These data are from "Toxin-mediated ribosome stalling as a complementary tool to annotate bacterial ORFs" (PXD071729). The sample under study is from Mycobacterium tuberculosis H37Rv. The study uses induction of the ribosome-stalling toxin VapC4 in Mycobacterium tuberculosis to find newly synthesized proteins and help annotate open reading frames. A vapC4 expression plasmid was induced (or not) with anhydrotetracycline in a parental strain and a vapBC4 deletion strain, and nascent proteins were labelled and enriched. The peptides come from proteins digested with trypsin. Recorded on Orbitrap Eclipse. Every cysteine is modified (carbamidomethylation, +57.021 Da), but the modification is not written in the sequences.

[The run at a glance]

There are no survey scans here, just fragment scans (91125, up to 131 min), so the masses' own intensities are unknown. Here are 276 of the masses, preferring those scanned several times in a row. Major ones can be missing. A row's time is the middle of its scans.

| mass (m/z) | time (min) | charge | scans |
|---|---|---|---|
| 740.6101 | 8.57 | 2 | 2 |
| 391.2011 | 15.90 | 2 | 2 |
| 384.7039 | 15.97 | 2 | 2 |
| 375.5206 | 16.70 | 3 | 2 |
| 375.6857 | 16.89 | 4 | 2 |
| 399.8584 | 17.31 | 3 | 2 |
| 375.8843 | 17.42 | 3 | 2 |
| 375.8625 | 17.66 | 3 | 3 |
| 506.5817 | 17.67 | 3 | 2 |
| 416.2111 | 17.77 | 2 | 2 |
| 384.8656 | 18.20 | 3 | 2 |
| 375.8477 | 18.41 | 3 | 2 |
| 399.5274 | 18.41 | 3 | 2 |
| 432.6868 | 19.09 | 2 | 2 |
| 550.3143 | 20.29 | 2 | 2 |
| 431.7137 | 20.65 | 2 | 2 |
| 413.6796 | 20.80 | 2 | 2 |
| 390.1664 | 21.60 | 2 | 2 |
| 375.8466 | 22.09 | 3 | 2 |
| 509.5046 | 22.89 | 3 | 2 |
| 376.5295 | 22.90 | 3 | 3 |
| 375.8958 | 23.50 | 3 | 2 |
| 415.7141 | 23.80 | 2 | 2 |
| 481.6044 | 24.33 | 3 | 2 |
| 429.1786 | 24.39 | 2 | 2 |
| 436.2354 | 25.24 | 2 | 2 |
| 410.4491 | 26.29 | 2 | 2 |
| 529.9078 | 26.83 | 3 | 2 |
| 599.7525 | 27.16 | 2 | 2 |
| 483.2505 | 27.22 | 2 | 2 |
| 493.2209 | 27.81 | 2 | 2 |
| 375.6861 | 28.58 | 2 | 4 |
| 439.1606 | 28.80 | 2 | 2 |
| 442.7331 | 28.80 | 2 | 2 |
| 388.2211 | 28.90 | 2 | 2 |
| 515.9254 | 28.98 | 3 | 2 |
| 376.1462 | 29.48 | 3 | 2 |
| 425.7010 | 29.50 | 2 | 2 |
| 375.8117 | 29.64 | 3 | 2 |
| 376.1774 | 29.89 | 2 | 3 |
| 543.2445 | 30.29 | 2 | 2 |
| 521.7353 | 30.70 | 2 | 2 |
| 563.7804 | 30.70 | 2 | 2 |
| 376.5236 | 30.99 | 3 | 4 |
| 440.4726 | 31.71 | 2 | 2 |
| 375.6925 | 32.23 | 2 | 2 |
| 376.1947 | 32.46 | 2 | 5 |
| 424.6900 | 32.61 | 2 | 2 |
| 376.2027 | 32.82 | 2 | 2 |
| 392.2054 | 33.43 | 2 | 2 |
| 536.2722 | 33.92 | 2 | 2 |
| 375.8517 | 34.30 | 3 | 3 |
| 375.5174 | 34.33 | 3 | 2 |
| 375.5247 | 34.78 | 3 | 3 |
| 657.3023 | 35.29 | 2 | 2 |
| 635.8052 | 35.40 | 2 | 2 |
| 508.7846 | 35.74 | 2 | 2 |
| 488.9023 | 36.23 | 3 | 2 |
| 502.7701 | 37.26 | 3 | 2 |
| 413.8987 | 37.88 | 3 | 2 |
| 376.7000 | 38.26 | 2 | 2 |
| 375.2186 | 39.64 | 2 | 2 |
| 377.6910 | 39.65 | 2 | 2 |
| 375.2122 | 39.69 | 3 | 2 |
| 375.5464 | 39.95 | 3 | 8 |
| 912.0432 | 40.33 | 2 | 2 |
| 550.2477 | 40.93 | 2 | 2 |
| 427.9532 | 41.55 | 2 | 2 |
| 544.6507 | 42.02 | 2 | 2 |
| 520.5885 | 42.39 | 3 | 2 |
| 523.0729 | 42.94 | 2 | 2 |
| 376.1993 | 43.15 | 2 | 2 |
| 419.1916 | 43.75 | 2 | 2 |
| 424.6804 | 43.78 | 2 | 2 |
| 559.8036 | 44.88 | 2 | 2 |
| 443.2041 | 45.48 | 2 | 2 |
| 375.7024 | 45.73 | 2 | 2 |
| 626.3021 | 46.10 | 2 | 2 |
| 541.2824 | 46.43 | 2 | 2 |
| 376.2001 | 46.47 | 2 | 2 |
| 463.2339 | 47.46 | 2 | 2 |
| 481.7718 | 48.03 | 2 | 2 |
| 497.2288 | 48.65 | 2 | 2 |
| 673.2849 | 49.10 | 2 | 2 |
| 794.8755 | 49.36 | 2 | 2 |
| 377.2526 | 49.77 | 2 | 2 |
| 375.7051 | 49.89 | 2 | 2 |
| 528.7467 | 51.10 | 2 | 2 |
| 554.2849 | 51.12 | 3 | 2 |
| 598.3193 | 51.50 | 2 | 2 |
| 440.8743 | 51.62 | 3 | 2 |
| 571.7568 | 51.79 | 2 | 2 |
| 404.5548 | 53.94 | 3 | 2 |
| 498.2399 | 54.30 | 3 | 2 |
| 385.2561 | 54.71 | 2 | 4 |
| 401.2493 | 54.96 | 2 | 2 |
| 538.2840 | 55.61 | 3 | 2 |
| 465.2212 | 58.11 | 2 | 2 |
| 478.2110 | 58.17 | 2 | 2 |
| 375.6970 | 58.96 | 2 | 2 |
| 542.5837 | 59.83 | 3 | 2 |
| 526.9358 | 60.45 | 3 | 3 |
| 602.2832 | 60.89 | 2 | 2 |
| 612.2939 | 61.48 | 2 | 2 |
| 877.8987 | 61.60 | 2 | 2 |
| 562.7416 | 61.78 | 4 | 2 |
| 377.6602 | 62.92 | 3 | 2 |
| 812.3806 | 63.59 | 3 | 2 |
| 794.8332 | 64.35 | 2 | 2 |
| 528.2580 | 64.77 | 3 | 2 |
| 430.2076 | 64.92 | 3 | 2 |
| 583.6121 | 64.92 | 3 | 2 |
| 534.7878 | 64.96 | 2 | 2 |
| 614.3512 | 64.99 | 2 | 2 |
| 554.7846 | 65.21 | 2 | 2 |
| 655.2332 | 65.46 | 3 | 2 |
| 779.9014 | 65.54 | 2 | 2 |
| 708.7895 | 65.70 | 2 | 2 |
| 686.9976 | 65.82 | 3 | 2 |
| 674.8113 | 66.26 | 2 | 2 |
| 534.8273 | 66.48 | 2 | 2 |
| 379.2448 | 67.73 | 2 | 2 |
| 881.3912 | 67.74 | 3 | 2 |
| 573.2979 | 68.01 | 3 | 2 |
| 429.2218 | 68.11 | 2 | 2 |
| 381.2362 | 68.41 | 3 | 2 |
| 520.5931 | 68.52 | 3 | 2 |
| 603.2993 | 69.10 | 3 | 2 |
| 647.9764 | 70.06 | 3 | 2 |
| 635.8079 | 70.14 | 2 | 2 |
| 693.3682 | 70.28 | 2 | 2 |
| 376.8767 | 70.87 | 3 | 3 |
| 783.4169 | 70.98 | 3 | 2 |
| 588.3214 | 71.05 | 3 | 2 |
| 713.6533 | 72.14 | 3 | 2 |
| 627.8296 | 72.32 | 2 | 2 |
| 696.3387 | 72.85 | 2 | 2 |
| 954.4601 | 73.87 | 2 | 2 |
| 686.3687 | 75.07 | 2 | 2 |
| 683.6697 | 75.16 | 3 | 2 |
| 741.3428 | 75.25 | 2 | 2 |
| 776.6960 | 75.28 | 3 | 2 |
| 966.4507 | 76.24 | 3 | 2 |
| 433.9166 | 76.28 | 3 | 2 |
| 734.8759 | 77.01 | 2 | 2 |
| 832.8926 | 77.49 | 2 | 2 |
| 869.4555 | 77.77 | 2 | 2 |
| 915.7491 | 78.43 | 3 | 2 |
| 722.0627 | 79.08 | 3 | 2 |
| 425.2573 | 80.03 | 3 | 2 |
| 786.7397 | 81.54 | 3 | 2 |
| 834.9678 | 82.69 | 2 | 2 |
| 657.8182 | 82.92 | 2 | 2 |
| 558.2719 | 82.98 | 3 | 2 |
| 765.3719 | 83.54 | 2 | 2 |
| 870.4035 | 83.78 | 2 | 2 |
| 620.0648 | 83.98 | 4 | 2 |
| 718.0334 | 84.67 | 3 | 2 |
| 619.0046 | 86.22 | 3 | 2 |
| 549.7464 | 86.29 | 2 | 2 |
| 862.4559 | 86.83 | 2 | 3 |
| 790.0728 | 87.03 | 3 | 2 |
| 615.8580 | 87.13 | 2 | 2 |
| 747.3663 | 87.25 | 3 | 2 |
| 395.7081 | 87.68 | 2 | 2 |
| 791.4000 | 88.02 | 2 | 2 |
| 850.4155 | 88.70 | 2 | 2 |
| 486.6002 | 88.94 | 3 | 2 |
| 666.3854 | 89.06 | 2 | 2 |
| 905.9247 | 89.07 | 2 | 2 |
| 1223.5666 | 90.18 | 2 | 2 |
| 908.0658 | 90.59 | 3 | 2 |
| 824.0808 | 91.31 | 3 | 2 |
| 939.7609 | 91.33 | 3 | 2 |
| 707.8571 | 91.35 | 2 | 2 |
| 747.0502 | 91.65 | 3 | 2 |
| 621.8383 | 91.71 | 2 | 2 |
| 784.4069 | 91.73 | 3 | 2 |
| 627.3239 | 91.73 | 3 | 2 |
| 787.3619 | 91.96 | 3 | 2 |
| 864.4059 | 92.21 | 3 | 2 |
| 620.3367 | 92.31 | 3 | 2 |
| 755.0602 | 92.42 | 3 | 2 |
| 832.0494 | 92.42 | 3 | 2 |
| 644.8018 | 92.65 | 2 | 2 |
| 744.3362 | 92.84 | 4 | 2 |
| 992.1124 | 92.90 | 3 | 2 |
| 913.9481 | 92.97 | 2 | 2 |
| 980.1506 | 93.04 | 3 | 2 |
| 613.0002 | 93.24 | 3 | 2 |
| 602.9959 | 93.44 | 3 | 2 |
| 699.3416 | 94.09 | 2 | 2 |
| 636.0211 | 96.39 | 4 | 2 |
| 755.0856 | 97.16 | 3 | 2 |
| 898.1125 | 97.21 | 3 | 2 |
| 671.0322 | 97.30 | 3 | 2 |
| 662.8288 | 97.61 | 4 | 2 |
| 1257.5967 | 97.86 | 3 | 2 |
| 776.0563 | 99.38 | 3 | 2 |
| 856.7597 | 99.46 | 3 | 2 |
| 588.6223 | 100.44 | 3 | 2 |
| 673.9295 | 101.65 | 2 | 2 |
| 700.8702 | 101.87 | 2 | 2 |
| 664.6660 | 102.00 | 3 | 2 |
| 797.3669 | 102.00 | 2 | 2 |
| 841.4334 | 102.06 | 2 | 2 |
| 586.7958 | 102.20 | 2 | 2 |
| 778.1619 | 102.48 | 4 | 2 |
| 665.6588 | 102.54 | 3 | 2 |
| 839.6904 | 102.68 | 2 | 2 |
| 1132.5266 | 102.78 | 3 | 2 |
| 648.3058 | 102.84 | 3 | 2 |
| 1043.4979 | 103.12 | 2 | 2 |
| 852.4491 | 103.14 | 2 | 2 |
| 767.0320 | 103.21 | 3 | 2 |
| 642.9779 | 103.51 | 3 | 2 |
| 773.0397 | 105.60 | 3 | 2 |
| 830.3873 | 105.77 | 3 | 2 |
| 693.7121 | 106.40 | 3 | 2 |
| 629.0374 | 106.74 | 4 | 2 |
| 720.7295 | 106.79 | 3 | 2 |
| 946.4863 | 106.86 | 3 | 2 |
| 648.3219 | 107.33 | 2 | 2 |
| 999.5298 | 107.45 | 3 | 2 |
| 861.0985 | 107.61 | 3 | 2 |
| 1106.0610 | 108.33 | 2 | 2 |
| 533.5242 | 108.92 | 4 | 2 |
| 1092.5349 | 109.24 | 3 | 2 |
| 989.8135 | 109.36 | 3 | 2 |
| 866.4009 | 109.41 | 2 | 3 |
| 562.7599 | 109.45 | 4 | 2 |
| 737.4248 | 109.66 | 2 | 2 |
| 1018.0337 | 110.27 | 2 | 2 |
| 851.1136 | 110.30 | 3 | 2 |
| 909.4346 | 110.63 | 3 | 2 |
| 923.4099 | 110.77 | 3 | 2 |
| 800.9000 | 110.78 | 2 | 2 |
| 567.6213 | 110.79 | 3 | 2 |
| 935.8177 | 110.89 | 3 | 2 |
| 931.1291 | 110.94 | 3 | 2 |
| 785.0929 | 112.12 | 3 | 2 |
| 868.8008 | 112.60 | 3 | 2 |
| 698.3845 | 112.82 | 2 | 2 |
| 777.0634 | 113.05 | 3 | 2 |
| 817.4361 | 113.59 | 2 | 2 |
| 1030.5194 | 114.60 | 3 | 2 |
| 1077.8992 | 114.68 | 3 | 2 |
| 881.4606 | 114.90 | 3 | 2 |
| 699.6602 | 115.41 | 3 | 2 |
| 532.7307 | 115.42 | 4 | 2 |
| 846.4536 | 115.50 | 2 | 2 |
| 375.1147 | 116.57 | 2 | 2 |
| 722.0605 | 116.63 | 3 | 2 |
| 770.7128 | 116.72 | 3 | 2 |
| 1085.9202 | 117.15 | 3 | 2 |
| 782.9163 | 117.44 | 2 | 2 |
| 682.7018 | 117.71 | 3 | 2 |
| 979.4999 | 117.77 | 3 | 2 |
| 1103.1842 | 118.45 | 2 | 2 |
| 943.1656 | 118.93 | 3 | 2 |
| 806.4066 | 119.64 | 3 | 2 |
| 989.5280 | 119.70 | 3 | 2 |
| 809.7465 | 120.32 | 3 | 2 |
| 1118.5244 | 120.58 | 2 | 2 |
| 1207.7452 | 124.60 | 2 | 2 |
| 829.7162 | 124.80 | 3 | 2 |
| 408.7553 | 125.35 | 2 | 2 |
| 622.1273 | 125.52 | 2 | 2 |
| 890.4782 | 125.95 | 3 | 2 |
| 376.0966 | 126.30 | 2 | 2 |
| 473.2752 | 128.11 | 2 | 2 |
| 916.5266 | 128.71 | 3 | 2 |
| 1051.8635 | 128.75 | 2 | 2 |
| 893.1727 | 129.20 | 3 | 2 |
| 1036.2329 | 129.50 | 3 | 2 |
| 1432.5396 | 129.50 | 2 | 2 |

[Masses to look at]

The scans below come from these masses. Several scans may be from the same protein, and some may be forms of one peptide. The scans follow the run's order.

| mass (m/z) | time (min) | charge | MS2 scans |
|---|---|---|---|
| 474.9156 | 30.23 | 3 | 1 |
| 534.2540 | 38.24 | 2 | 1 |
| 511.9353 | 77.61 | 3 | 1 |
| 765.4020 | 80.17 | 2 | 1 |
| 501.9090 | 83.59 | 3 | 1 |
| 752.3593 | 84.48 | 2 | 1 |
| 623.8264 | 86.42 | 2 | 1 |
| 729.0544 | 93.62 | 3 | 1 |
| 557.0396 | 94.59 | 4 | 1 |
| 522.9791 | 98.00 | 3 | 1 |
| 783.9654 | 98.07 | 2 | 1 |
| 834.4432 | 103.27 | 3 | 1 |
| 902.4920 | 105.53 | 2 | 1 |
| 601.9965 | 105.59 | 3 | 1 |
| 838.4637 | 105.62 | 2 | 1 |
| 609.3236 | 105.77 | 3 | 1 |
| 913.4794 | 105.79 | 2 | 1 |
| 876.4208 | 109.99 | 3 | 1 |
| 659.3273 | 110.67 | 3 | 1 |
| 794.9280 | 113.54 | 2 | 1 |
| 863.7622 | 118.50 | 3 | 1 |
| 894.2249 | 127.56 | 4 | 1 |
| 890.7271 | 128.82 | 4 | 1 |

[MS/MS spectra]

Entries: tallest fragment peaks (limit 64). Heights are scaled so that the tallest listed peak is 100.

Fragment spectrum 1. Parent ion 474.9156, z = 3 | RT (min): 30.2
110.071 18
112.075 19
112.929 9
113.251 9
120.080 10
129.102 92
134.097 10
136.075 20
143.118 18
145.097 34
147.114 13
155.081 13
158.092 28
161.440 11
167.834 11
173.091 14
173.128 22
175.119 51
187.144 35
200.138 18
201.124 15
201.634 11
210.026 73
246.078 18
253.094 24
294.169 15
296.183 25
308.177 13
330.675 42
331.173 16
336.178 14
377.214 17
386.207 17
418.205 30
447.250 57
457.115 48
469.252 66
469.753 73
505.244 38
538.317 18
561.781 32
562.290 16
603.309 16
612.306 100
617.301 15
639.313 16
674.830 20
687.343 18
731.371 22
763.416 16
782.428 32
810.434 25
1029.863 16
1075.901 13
Candidate: AKTIAYDEEARR
ID confidence: confident
Competing matches: none close
Protein: Chaperonin GroEL 2 (groEL2, P9WPE7)
Explained peaks: imm Y 136.08, y1-NH3 158.09, y1 175.12, b2 200.14, y3 2+ 201.63, y5 2+ 330.68, y8 2+ 505.24, y9 2+ 561.78, y10-H2O 2+ 603.31, y10 2+ 612.31

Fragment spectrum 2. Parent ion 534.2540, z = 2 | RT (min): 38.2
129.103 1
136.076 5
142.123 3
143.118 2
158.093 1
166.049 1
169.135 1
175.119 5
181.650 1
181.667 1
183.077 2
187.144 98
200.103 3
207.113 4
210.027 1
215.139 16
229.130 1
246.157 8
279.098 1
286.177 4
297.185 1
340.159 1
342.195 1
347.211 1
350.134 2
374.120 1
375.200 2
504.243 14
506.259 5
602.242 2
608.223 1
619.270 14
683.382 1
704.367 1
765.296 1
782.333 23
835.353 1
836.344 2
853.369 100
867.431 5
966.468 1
Candidate: TIAYDEEAR
ID confidence: confident
Competing matches: none close
Protein: Chaperonin GroEL 2 (groEL2, P9WPE7)
Explained peaks: imm Y 136.08, y1-NH3 158.09, y1 175.12, a2 187.14, b2 215.14, y2-NH3 229.13, y2 246.16, internal-YD 279.10, b3 286.18, internal-AYD 350.13, internal-DEE 374.12, y3 375.20, y4 504.24, y5-NH3 602.24, y5 619.27, y6 782.33, y7-H2O 835.35, y7-NH3 836.34, y7 853.37

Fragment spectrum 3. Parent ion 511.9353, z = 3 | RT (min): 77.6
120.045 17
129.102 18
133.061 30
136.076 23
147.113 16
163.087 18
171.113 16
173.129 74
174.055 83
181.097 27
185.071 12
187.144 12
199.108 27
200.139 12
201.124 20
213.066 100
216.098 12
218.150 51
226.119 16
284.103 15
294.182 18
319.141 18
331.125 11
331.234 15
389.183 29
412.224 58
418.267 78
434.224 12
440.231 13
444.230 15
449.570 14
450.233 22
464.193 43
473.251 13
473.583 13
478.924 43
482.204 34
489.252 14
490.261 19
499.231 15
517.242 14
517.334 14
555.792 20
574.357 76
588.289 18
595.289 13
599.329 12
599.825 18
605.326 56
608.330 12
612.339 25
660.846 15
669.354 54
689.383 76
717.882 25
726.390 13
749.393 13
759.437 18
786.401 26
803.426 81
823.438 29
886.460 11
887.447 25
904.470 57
Candidate: W[Trp->Kynurenin]GAPTITNDGVSIAK
ID confidence: probable
Competing matches: none close
Protein: Chaperonin GroEL 2 (groEL2, P9WPE7)
Explained peaks: y1-H2O 129.10, y1 147.11, a1 163.09, y2-H2O 200.14, y2-NH3 201.12, y2 218.15, internal-GAP 226.12, b3 319.14, internal-TND 331.13, y3 331.23, y4 418.27, y9-NH3 2+ 444.23, b5-H2O 499.23, b5 517.24, y5 517.33, y6 574.36, y12-H2O 2+ 599.33, y12-NH3 2+ 599.83, y12 2+ 608.33, y7 689.38, y8-NH3 786.40, y8 803.43, y9-H2O 886.46, y9-NH3 887.45, y9 904.47

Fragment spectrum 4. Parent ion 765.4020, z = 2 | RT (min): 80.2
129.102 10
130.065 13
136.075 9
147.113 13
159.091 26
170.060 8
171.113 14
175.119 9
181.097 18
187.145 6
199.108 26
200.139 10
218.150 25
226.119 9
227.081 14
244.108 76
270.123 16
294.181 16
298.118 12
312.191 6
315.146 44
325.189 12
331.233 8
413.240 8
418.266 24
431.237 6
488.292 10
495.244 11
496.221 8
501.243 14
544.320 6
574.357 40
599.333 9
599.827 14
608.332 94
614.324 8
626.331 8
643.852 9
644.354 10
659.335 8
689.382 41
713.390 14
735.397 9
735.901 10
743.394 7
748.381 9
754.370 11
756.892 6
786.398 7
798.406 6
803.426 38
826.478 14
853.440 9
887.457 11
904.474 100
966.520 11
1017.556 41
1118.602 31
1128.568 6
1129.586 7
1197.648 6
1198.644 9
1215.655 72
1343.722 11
Compared with scan 3, the neutral mass is about 3.99 Da lighter. The peaks in common include that scan's y2, y3, y4, y6, y7, y8, y9 and y12 2+. Shifted by that mass: scan 3's b3 to 315.15.
Candidate: WGAPTITNDGVSIAK
ID confidence: confident
Competing matches: none close
Protein: Chaperonin GroEL 2 (groEL2, P9WPE7)
Explained peaks: y1-H2O 129.10, y1 147.11, imm W 159.09, internal-PT-CO 171.11, internal-PT-H2O 181.10, internal-PT 199.11, y2-H2O 200.14, y2 218.15, internal-GAP 226.12, b2 244.11, internal-PTI-H2O 294.18, internal-PTI 312.19, b3 315.15, y3 331.23, internal-PTIT 413.24, y4 418.27, y6 574.36, y12-H2O 2+ 599.33, y12 2+ 608.33, b6 626.33, y13 2+ 643.85, y13 2+ M+1 644.35, y7 689.38, prec-NH3 2+ 756.89, y8-NH3 786.40, y8 803.43, y9 904.47, y10 1017.56, y11 1118.60, y12-H2O 1197.65, y12-H2O M+1 1198.64, y12 1215.66, y14 1343.72

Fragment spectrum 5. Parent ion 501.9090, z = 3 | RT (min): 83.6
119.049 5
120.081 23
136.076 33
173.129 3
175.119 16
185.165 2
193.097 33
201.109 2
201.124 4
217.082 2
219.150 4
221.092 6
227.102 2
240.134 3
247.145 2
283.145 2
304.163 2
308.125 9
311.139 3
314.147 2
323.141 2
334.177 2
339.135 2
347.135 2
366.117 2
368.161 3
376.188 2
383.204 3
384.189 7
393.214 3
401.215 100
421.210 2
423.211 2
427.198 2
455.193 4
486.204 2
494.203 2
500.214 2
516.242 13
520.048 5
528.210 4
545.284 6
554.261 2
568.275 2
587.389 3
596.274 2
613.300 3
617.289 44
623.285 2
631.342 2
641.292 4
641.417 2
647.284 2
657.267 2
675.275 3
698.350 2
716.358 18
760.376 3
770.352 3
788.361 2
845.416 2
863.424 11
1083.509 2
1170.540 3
Candidate: GYISGYFVTDPER
ID confidence: confident
Competing matches: none close
Protein: Chaperonin GroEL 2 (groEL2, P9WPE7)
Explained peaks: imm F 120.08, imm Y 136.08, internal-IS-CO 173.13, y1 175.12, a2 193.10, y3 2+ 201.11, internal-IS 201.12, internal-TD 217.08, internal-FV-CO 219.15, b2 221.09, internal-PE 227.10, internal-FV 247.15, internal-YF-CO 283.15, y2 304.16, internal-SGY 308.13, internal-YF 311.14, b3 334.18, internal-GYF 368.16, y3-H2O 383.20, y3-NH3 384.19, a4 393.21, y3 401.22, b4 421.21, y7-H2O 2+ 423.21, internal-SGYF 455.19, y4 516.24, a6 613.30, y5 617.29, b6-H2O 623.29, b6 641.29, y6-H2O 698.35, y6 716.36, b7-H2O 770.35, b7 788.36, y7-H2O 845.42, y7 863.42, y9 1083.51, y10 1170.54

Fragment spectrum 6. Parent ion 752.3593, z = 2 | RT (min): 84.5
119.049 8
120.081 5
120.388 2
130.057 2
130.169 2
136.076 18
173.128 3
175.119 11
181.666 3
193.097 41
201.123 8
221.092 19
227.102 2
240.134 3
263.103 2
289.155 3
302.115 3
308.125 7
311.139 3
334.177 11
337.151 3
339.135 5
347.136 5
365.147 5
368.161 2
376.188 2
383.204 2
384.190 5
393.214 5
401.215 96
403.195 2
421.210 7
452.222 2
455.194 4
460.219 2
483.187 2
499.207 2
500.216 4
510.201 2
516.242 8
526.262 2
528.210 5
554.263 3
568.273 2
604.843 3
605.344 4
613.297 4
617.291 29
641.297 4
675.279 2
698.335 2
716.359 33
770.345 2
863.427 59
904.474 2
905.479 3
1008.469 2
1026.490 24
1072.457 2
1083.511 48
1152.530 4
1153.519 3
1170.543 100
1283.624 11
Same neutral mass as scan 5, in a different charge state. Recurring here: scan 5's y1, y3, y4, y5, y6, y7, y9 and y10.
Candidate: GYISGYFVTDPER
ID confidence: confident
Competing matches: none close
Protein: Chaperonin GroEL 2 (groEL2, P9WPE7)
Explained peaks: imm F 120.08, imm Y 136.08, internal-IS-CO 173.13, y1 175.12, a2 193.10, internal-IS 201.12, b2 221.09, internal-PE 227.10, internal-SGY 308.13, internal-YF 311.14, b3 334.18, internal-GYF 368.16, y3-H2O 383.20, y3-NH3 384.19, a4 393.21, y3 401.22, b4-H2O 403.20, b4 421.21, internal-SGYF 455.19, b5-H2O 460.22, y4 516.24, a6 613.30, y5 617.29, b6 641.30, y6 716.36, b7-H2O 770.35, y7 863.43, y8 1026.49, y9 1083.51, y10-H2O 1152.53, y10-NH3 1153.52, y10 1170.54, y11 1283.62

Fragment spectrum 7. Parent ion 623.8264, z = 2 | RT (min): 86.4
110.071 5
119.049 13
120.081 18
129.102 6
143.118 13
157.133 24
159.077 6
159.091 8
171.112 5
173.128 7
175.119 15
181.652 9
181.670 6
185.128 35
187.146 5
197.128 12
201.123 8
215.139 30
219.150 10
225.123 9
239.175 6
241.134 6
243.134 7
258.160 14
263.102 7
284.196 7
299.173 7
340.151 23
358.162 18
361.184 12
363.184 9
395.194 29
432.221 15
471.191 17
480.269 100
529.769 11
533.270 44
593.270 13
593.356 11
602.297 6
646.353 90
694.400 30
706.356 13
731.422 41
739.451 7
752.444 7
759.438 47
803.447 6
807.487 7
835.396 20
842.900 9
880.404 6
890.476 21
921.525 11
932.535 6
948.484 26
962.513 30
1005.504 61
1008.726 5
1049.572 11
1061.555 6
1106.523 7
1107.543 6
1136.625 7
Candidate: GLQLELTEGMR
ID confidence: probable
Competing matches: none close
Protein: Chaperonin GroEL 2 (groEL2, P9WPE7)
Explained peaks: a2 143.12, b2 171.11, y1 175.12, b3 299.17, y3 363.18, y9-H2O 2+ 529.77, y5 593.27, y6 706.36, y7 835.40, y8 948.48

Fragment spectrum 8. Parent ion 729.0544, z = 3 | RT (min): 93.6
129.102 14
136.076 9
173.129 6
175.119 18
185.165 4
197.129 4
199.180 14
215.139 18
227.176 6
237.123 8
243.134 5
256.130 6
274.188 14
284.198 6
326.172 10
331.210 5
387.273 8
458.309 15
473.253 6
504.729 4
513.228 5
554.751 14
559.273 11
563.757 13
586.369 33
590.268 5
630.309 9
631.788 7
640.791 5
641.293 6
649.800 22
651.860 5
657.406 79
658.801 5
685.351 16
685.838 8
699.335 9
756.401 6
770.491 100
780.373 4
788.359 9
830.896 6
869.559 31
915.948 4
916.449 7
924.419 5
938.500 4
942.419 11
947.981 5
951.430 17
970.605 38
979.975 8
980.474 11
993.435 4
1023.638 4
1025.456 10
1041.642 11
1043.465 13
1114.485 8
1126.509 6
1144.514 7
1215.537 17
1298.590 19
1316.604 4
Candidate: KTDDVAGD[Dehydrated]GTTTATVLAQALVR
ID confidence: possible
Competing matches: KTDDVAGDGT[Dehydrated]TTATVLAQALVR [unlikely]; KTDDVAGDGTT[Dehydrated]TATVLAQALVR [unlikely]
The site of the modification is ambiguous.
Protein: Chaperonin GroEL 2 (groEL2, P9WPE7)
Explained peaks (first sequence): y1 175.12, y2 274.19, internal-VLA 284.20, y3 387.27, y4 458.31, b11-H2O 2+ 513.23, b5 559.27, b12-H2O 2+ 563.76, y5 586.37, b6 630.31, b14-H2O 2+ 649.80, y6 657.41, b14 2+ 658.80, b15-H2O 2+ 699.34, y7 770.49, y8 869.56, b10 942.42, b20-NH3 2+ 947.98, y9 970.61, y10-H2O 1023.64, b11-H2O 1025.46, y10 1041.64, b11 1043.47, b12-H2O 1126.51, b12 1144.51, b14-H2O 1298.59, b14 1316.60

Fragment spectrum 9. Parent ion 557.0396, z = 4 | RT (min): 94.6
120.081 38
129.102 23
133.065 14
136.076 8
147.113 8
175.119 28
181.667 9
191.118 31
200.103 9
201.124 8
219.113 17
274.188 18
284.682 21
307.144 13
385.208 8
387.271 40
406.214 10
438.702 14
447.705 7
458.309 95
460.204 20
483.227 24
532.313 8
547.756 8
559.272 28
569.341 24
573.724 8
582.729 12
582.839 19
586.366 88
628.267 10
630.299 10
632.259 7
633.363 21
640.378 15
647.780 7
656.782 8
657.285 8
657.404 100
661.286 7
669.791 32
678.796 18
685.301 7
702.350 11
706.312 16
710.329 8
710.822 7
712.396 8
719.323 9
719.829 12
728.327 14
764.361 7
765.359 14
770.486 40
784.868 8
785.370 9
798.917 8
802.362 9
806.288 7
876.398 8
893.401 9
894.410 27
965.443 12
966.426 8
Candidate: none found

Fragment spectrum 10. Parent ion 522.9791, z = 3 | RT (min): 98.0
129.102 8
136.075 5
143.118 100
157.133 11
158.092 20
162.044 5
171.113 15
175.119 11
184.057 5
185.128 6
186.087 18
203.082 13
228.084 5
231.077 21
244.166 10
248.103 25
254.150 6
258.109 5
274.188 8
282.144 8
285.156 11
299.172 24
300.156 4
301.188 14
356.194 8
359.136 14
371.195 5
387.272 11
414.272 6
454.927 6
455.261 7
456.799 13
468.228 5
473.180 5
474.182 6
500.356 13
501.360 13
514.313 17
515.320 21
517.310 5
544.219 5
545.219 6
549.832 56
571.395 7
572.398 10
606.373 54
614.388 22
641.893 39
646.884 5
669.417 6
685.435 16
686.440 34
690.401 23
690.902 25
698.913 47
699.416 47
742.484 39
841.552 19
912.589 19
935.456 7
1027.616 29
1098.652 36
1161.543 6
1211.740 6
Candidate: GLNALADAVKVTLGPK
ID confidence: confident
Competing matches: none close
Protein: Chaperonin GroEL 2 (groEL2, P9WPE7)
Explained peaks: y1-H2O 129.10, a2 143.12, internal-AL-CO 157.13, internal-NA-CO 158.09, b2 171.11, internal-AL 185.13, internal-NA 186.09, y2 244.17, internal-ADA 258.11, b3 285.16, internal-LNA 299.17, internal-LAD 300.16, y3 301.19, b4 356.19, internal-ALAD 371.20, y4 414.27, y9 2+ 456.80, y10 2+ 514.31, y5 515.32, prec-NH3 3+ 517.31, y11 2+ 549.83, y12 2+ 606.37, y6 614.39, y13 2+ 641.89, y14-NH3 2+ 690.40, y14-NH3 2+ M+1 690.90, y14 2+ 698.91, y14 2+ M+1 699.42, y7 742.48, y8 841.55, y9 912.59, y10 1027.62, y11 1098.65, y12 1211.74

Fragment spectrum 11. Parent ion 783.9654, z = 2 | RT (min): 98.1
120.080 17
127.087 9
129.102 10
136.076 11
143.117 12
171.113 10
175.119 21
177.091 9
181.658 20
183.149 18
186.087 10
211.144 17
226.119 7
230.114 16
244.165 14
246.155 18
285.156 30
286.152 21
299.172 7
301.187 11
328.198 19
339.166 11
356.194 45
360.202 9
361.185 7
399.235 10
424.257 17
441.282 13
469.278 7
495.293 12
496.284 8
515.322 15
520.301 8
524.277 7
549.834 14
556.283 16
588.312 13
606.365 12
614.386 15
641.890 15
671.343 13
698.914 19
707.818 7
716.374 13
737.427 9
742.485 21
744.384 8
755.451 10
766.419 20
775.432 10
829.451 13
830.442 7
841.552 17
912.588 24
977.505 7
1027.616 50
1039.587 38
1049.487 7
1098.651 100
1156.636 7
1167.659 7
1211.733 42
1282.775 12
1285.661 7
Same neutral mass as scan 10, at another charge and at about the same time. Shared peaks include scan 10's y9, y10, y11, y11 2+, y12, y12 2+, y13 2+ and y14 2+.
Candidate: GLNALADAVKVTLGPK
ID confidence: confident
Competing matches: none close
Protein: Chaperonin GroEL 2 (groEL2, P9WPE7)
Explained peaks: y1-H2O 129.10, a2 143.12, b2 171.11, internal-NA 186.09, y2 244.17, b3 285.16, internal-LNA 299.17, y3 301.19, a4 328.20, b4-NH3 339.17, b4 356.19, a5 441.28, b5 469.28, y5 515.32, y11 2+ 549.83, y12 2+ 606.37, y6 614.39, y13 2+ 641.89, y14 2+ 698.91, y7 742.49, y15 2+ 755.45, y8 841.55, y9 912.59, y10 1027.62, y11 1098.65, y12 1211.73, y13 1282.78

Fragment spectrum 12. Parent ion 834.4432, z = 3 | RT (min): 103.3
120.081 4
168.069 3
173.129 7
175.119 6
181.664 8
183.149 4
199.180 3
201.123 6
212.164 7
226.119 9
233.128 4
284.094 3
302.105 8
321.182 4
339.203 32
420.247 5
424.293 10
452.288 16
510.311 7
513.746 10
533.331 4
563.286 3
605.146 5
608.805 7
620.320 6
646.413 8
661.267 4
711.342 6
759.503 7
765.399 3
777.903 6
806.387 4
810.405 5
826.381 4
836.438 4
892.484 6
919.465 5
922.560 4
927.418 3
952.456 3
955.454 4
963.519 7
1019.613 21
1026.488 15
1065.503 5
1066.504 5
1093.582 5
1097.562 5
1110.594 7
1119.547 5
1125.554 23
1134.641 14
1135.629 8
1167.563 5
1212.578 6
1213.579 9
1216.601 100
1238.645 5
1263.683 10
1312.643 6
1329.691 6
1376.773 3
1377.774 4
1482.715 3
Candidate: VTDPERQEAVLEDPYILLVSSK
ID confidence: confident
Competing matches: none close
Protein: Chaperonin GroEL 2 (groEL2, P9WPE7)
Explained peaks: a2 173.13, b2 201.12, y3 321.18, y4 420.25, y9 2+ 510.31, b9 2+ 513.75, y5 533.33, b10 2+ 563.29, y6 646.41, internal-PERQEA 711.34, y7 759.50, b16-H2O 2+ 919.47, y8 922.56, b8 955.45, y9 1019.61, b9 1026.49, y19 2+ 1093.58, a10 1097.56, b10 1125.55, y10 1134.64, b11 1238.65, y11 1263.68, y12 1376.77, y12 M+1 1377.77, b13 1482.72

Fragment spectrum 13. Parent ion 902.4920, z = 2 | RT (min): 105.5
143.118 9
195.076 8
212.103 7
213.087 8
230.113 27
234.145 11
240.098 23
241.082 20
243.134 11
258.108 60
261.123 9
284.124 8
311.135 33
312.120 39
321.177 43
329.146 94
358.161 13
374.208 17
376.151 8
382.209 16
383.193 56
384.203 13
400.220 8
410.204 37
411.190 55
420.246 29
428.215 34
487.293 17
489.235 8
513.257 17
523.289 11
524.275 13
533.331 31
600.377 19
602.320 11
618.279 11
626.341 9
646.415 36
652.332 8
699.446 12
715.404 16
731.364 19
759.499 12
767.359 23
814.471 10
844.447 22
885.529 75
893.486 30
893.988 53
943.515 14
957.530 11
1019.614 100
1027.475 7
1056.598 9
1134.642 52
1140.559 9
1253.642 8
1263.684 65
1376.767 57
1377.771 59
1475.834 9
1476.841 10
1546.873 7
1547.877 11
Against scan 12, this peptide measures about 697.34 Da lighter. Shared peaks include that scan's y4, y5, y6, y7, y9, y10, y11 and y12. Moved by the same mass: scan 12's b8 to 258.11 (b2 here), b9 to 329.15 (b3 here), b10 to 428.22 (b4 here).
Candidate: QEAVLEDPYILLVSSK
ID confidence: confident
Competing matches: none close
Protein: Chaperonin GroEL 2 (groEL2, P9WPE7)
Explained peaks: internal-DP 213.09, a2 230.11, y2 234.15, b2-H2O 240.10, b2-NH3 241.08, internal-LE 243.13, b2 258.11, internal-PY 261.12, b3-H2O 311.14, b3-NH3 312.12, y3 321.18, b3 329.15, internal-LED 358.16, internal-PYI 374.21, internal-DPY 376.15, a4 400.22, b4-H2O 410.20, b4-NH3 411.19, y4 420.25, b4 428.22, internal-PYIL 487.29, internal-DPYI 489.24, b5-H2O 523.29, b5-NH3 524.28, y5 533.33, internal-PYILL 600.38, y6 646.42, b6-H2O 652.33, internal-PYILLV 699.45, y7 759.50, b7-H2O 767.36, prec-H2O 2+ 893.49, prec-H2O 2+ M+1 893.99, y9 1019.61, b9-H2O 1027.48, y10 1134.64, b10-H2O 1140.56, b11-H2O 1253.64, y11 1263.68, y12 1376.77, y12 M+1 1377.77, y13 1475.83, y13 M+1 1476.84, y14 1546.87, y14 M+1 1547.88

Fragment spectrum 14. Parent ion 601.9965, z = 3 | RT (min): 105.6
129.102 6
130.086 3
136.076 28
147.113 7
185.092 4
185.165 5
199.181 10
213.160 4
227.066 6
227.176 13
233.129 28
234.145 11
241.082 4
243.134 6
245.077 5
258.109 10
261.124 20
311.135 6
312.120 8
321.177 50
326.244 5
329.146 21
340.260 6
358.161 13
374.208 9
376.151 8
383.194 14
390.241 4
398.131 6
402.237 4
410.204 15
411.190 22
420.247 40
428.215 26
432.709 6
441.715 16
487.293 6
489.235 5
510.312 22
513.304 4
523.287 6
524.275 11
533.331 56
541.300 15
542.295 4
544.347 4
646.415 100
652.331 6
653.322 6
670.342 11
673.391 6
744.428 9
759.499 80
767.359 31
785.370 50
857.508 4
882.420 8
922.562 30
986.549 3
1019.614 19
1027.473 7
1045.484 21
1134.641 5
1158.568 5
Same neutral mass as scan 13, in a different charge state and at about the same time. Recurring here: that scan's y2, y3, y4, y5, y6, y7, y9 and y10.
Candidate: QEAVLEDPYILLVSSK
ID confidence: confident
Competing matches: none close
Protein: Chaperonin GroEL 2 (groEL2, P9WPE7)
Explained peaks: y1-H2O 129.10, y1-NH3 130.09, imm Y 136.08, y1 147.11, internal-VL-CO 185.17, internal-IL-CO 199.18, internal-VL 213.16, internal-ED-H2O 227.07, internal-IL 227.18, internal-PY-CO 233.13, y2 234.15, b2-NH3 241.08, internal-LE 243.13, internal-ED 245.08, b2 258.11, internal-PY 261.12, b3-H2O 311.14, b3-NH3 312.12, y3 321.18, internal-LLV 326.24, b3 329.15, internal-ILL 340.26, internal-LED 358.16, internal-PYI 374.21, internal-DPY 376.15, internal-YIL 390.24, y4-H2O 402.24, b4-H2O 410.20, b4-NH3 411.19, y4 420.25, b4 428.22, internal-PYIL 487.29, internal-DPYI 489.24, y9 2+ 510.31, a5 513.30, b5-H2O 523.29, b5-NH3 524.28, y5 533.33, b5 541.30, y6 646.42, b6-H2O 652.33, b6 670.34, y7 759.50, b7-H2O 767.36, b7 785.37, b8 882.42, y8 922.56, y9 1019.61, b9-H2O 1027.47, b9 1045.48, y10 1134.64, b10 1158.57

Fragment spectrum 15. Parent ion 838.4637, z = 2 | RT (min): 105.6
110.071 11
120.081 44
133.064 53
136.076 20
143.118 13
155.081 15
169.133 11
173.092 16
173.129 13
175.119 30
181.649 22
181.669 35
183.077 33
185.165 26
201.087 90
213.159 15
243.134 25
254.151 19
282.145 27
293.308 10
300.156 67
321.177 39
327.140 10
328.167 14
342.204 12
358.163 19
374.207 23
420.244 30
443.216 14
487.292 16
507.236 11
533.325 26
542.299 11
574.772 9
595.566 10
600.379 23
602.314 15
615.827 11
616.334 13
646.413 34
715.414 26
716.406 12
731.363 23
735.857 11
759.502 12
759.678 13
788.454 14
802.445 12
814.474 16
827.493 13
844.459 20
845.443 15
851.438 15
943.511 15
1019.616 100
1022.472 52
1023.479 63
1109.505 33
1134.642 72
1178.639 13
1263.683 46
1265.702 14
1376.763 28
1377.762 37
Compared with scan 14, the neutral mass is about 128.05 Da lighter. The peaks in common include scan 14's y3, y4, y5, y6, y7, y9 and y10. Moved by the same mass: that scan's b3 to 201.09 (b2 here), b4 to 300.16 (b3 here).
Candidate: EAVLEDPYILLVSSK
ID confidence: confident
Competing matches: none close
Protein: Chaperonin GroEL 2 (groEL2, P9WPE7)
Explained peaks: imm Y 136.08, a2 173.09, b2-H2O 183.08, b2 201.09, b3-H2O 282.15, b3 300.16, y3 321.18, internal-VLE 342.20, internal-LED 358.16, internal-PYI 374.21, y4 420.24, internal-PYIL 487.29, y5 533.33, internal-PYILL 600.38, y6 646.41, y7 759.50, y9 1019.62, y10 1134.64, y11 1263.68, y12 1376.76, y12 M+1 1377.76

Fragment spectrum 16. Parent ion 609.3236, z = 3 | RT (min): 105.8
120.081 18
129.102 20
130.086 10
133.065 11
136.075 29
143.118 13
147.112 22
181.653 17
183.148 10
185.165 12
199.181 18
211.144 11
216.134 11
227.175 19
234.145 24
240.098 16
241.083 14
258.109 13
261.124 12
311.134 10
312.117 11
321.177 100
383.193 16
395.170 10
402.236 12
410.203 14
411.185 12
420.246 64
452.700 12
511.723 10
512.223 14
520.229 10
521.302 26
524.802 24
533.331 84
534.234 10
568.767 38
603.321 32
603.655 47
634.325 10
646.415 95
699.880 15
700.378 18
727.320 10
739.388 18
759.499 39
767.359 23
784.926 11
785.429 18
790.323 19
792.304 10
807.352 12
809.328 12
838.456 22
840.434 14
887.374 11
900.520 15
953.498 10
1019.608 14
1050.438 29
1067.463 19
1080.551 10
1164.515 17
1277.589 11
Relative to scan 13, the neutral mass is about 21.98 Da heavier. Shared peaks include that scan's b2, y2, y3, y4, y5, y6, y7 and y9.
Candidate: QEAVLEDPYILLVSSK plus a sodium ion in place of a proton (+21.982 Da), site not determined
ID confidence: probable
Competing matches: none close
Protein: Chaperonin GroEL 2 (groEL2, P9WPE7)
Explained peaks: y1-H2O 129.10, y1-NH3 130.09, imm Y 136.08, y1 147.11, internal-IL-CO 199.18, y2-H2O 216.13, internal-IL 227.18, y2 234.15, b2-H2O 240.10, b2-NH3 241.08, b2 258.11, internal-PY 261.12, b3-H2O 311.13, b3-NH3 312.12, y3 321.18, y4-H2O 402.24, b4-H2O 410.20, b4-NH3 411.19, y4 420.25, y5 533.33, prec-H2O 3+ 603.32, prec-NH3 3+ 603.66, y11-H2O 2+ 634.33, y6 646.42, y12 2+ 699.88, y12 2+ M+1 700.38, y7 759.50, y14 2+ 784.93, y14 2+ M+1 785.43, b7-NH3 790.32, b7 807.35, b8-NH3 887.37, y9 1019.61, b9-NH3 1050.44, b9 1067.46

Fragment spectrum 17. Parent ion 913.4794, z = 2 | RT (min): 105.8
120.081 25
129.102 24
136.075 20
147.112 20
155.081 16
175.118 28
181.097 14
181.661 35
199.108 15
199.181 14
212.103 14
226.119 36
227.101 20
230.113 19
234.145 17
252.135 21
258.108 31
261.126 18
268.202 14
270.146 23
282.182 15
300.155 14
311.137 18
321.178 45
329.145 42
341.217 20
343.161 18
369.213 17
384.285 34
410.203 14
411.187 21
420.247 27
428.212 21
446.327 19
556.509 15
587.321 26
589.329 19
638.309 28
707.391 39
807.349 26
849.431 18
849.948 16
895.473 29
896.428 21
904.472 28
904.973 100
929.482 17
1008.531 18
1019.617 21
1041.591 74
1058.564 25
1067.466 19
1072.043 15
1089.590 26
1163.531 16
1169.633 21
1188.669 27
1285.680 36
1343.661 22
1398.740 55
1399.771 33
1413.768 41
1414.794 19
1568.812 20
The same neutral mass as scan 16, in a different charge state and at about the same time. Shared peaks include scan 16's b2, b7, b9, y1, y2, y3, y4 and y9.
Candidate: QEAVLEDPYILLVSSK with a sodium ion in place of a proton (+21.982 Da) (unlocalised)
ID confidence: probable
Competing matches: none close
Protein: Chaperonin GroEL 2 (groEL2, P9WPE7)
Explained peaks: y1-H2O 129.10, imm Y 136.08, y1 147.11, a2 230.11, y2 234.15, b2 258.11, internal-EAV 300.16, b3-H2O 311.14, y3 321.18, b3 329.15, b4-H2O 410.20, b4-NH3 411.19, y4 420.25, b4 428.21, b7 807.35, prec-H2O 2+ 904.47, prec-NH3 2+ 904.97, y9 1019.62, b9 1067.47, b10-NH3 1163.53, y11 1285.68, y12 1398.74

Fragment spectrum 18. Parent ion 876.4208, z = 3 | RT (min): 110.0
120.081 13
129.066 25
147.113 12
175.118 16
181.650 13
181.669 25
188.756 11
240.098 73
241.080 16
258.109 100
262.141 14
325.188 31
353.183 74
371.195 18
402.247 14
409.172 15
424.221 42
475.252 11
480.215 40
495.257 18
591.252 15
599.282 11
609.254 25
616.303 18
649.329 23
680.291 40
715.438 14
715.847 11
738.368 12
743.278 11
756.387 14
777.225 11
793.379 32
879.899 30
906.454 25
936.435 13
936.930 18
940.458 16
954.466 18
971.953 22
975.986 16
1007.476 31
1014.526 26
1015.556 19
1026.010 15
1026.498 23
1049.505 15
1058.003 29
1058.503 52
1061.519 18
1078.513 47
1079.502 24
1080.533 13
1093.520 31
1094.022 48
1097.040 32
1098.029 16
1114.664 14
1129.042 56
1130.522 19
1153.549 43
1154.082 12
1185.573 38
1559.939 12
Candidate: EQIAATAAISAGDQSIGDLIAEAM[Oxidation]DK plus a sodium ion in place of a proton (+21.982 Da), site not determined
ID confidence: probable
Competing matches: none close
Protein: Chaperonin GroEL 2 (groEL2, P9WPE7)
Explained peaks: internal-AG 129.07, y1 147.11, b2-H2O 240.10, b2-NH3 241.08, b2 258.11, y2 262.14, b3-H2O 353.18, b3 371.20, y3 409.17, b4-H2O 424.22, y4 480.22, b5-H2O 495.26, y5-H2O 591.25, y5 609.25, y6 680.29, b8-H2O 738.37, b8 756.39, y7 793.38, y17 2+ 879.90, y8 906.45, y18 2+ 936.44, y18 2+ M+1 936.93, y19 2+ 971.95, y20 2+ 1007.48, y21-NH3 2+ 1049.51, y21 2+ 1058.00, y21 2+ M+1 1058.50, y22-CH4SO 2+ 1061.52, y10 1078.51, y22 2+ 1093.52, y22 2+ M+1 1094.02, y23-CH4SO 2+ 1097.04, y23 2+ 1129.04, y24 2+ 1185.57

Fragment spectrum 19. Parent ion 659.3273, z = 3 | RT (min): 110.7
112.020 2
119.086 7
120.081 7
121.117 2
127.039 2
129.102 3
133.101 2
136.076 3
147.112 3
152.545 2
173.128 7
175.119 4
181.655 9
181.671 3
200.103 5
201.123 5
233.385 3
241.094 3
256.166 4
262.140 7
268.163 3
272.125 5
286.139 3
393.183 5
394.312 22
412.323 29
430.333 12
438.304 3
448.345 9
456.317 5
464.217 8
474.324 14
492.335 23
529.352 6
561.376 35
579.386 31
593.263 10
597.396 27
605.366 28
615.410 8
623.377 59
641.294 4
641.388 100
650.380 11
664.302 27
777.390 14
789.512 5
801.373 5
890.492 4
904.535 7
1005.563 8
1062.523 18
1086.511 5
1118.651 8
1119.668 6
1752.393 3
Candidate: AAISAGDQSIGDLIAEAMDK
ID confidence: confident
Competing matches: none close
Protein: Chaperonin GroEL 2 (groEL2, P9WPE7)
Explained peaks: y1-H2O 129.10, y1 147.11, b3 256.17, y2 262.14, y3 393.18, y4 464.22, y5 593.26, y6 664.30, y7 777.39, b9 801.37, y10 1062.52, b12 1086.51

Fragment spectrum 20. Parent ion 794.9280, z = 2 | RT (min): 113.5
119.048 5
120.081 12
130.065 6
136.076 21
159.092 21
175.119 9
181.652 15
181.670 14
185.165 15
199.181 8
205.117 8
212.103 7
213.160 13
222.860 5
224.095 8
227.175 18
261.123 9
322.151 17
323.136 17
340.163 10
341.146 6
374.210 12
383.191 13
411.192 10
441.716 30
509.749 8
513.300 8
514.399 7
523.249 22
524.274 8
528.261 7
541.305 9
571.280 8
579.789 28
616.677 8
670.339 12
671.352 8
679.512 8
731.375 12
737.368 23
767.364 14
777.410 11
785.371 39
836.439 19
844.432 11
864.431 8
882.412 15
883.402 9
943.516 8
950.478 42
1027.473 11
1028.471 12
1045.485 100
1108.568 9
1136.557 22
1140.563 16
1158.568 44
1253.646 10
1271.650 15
Against scan 14, this peptide measures about 215.13 Da lighter. Shared peaks include that scan's b5, b6, b7, b8, b9 and b10. Moved by the same mass: scan 14's y4 to 205.12 (y2 here).
Candidate: QEAVLEDPYILLVS
ID confidence: confident
Competing matches: none close
Protein: Chaperonin GroEL 2 (groEL2, P9WPE7)
Explained peaks: imm Y 136.08, y2 205.12, internal-PYI 374.21, b4-NH3 411.19, a5 513.30, b5-NH3 524.27, b5 541.31, b6 670.34, b7-H2O 767.36, b7 785.37, b8 882.41, b9-H2O 1027.47, b9-NH3 1028.47, b9 1045.49, b10-H2O 1140.56, b10 1158.57, b11-H2O 1253.65, b11 1271.65

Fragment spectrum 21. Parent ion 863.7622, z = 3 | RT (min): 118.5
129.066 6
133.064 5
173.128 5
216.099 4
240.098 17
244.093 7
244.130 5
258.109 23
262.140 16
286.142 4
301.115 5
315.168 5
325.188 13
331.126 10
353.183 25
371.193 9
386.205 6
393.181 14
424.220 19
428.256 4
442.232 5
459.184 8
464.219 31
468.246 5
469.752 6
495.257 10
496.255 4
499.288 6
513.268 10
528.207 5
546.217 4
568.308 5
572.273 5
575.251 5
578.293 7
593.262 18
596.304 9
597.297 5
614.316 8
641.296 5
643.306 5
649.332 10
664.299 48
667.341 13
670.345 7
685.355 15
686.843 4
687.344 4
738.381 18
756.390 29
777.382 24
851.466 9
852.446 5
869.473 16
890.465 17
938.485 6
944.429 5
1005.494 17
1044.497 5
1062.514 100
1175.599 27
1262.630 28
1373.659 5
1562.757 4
Against scan 19, this peptide measures about 613.30 Da heavier. The peaks in common include that scan's y2, y3, y4, y5, y6, y7 and y10. Moved by the same mass: scan 19's b3 to 869.47 (b9 here).
Candidate: EQIAATAAISAGDQSIGDLIAEAMDK
ID confidence: confident
Competing matches: none close
Protein: Chaperonin GroEL 2 (groEL2, P9WPE7)
Explained peaks: internal-AG 129.07, internal-QS 216.10, b2-H2O 240.10, internal-DQ 244.09, y2-H2O 244.13, b2 258.11, y2 262.14, internal-IGD 286.14, internal-GDQ 301.12, internal-AATA 315.17, internal-DQS 331.13, b3-H2O 353.18, b3 371.19, internal-QSIG 386.21, y3 393.18, b4-H2O 424.22, b4 442.23, y4 464.22, b5-H2O 495.26, b5 513.27, y5-H2O 575.25, y5 593.26, b6-H2O 596.30, b6 614.32, y6 664.30, b7-H2O 667.34, b7 685.36, y13-H2O 2+ 686.84, y13-H2O 2+ M+1 687.34, b8-H2O 738.38, b8 756.39, y7 777.38, b9-H2O 851.47, b9-NH3 852.45, b9 869.47, y8 890.47, y9 1005.49, y10-H2O 1044.50, y10 1062.51, y11 1175.60, y12 1262.63, y13-NH3 1373.66

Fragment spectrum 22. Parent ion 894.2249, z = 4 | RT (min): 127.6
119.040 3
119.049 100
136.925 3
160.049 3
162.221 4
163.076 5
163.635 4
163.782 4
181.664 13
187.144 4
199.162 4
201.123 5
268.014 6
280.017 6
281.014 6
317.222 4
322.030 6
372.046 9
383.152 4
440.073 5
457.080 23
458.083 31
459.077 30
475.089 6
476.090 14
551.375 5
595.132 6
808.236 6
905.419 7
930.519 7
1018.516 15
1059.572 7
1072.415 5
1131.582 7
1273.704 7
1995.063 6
Candidate: KAM[Oxidation]LQDMAILTGGQVISEEVGLTLENADLSLLGK
ID confidence: unlikely
Competing matches: KAMLQDM[Oxidation]AILTGGQVISEEVGLTLENADLSLLGK [unlikely]
The site of the modification is ambiguous.
Protein: Chaperonin GroEL 2 (groEL2, P9WPE7), if the peptide is right
Explained peaks (first sequence): y3 317.22, b8 905.42, y9 930.52, b9 1018.52, y10 1059.57, b10 1131.58, y12 1273.70

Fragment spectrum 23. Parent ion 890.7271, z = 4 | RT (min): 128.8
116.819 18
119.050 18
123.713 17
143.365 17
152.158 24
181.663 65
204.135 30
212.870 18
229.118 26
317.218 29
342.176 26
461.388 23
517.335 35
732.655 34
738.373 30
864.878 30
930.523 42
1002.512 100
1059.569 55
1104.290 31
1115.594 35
Candidate: KAMLQDMAILTGGQVISEEVGLTLENADLSLLGK via the M+2 peak
ID confidence: possible
Competing matches: none close
Protein: Chaperonin GroEL 2 (groEL2, P9WPE7), if the peptide is right
Explained peaks: y2 204.14, internal-EV 229.12, y3 317.22, internal-GGQV 342.18, y5 517.34, y9 930.52, b9 1002.51, y10 1059.57, b10 1115.59

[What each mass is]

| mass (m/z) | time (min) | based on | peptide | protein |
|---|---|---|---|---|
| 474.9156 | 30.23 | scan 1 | AKTIAYDEEARR | groEL2 |
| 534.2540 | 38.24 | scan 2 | TIAYDEEAR | groEL2 |
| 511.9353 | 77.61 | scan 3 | W[Trp->Kynurenin]GAPTITNDGVSIAK | groEL2 |
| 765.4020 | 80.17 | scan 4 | WGAPTITNDGVSIAK | groEL2 |
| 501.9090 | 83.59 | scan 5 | GYISGYFVTDPER | groEL2 |
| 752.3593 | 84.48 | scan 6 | GYISGYFVTDPER | groEL2 |
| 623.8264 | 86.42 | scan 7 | GLQLELTEGMR | groEL2 |
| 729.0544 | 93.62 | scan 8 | KTDDVAGD[Dehydrated]GTTTATVLAQALVR (site uncertain) | groEL2 |
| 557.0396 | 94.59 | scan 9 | not assigned | - |
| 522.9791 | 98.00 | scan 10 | GLNALADAVKVTLGPK | groEL2 |
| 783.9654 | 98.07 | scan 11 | GLNALADAVKVTLGPK | groEL2 |
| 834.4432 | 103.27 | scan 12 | VTDPERQEAVLEDPYILLVSSK | groEL2 |
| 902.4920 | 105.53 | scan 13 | QEAVLEDPYILLVSSK | groEL2 |
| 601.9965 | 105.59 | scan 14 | QEAVLEDPYILLVSSK | groEL2 |
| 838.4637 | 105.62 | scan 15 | EAVLEDPYILLVSSK | groEL2 |
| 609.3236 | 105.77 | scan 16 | QEAVLEDPYILLVSSK plus a sodium ion in place of a proton (+21.982 Da), site not determined | groEL2 |
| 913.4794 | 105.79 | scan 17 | QEAVLEDPYILLVSSK and a sodium ion in place of a proton (+21.982 Da), position not fixed by the fragments | groEL2 |
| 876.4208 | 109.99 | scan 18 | EQIAATAAISAGDQSIGDLIAEAM[Oxidation]DK, carrying a sodium ion in place of a proton (+21.982 Da) at an undetermined site | groEL2 |
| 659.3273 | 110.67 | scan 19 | AAISAGDQSIGDLIAEAMDK | groEL2 |
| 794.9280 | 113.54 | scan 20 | QEAVLEDPYILLVS | groEL2 |
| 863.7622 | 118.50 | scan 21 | EQIAATAAISAGDQSIGDLIAEAMDK | groEL2 |
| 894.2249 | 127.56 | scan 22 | KAM[Oxidation]LQDMAILTGGQVISEEVGLTLENADLSLLGK (only a guess) | groEL2, if the peptide is right |
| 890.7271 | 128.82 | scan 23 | KAMLQDMAILTGGQVISEEVGLTLENADLSLLGK via the M+2 peak (uncertain) | groEL2, if the peptide is right |

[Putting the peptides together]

- Scans 1, 2, 3, 4, 5, 6, 7, 8, 10, 11, 12, 13, 14, 15, 16, 17, 18, 19, 20 and 21: 13 peptides of Chaperonin GroEL 2 (groEL2, P9WPE7). These scans cover residues 2-13, 18-33, 43-57, 79-100, 141-166, 182-192 and 196-224 of its 540 residues. Scans 22 and 23 may belong here too.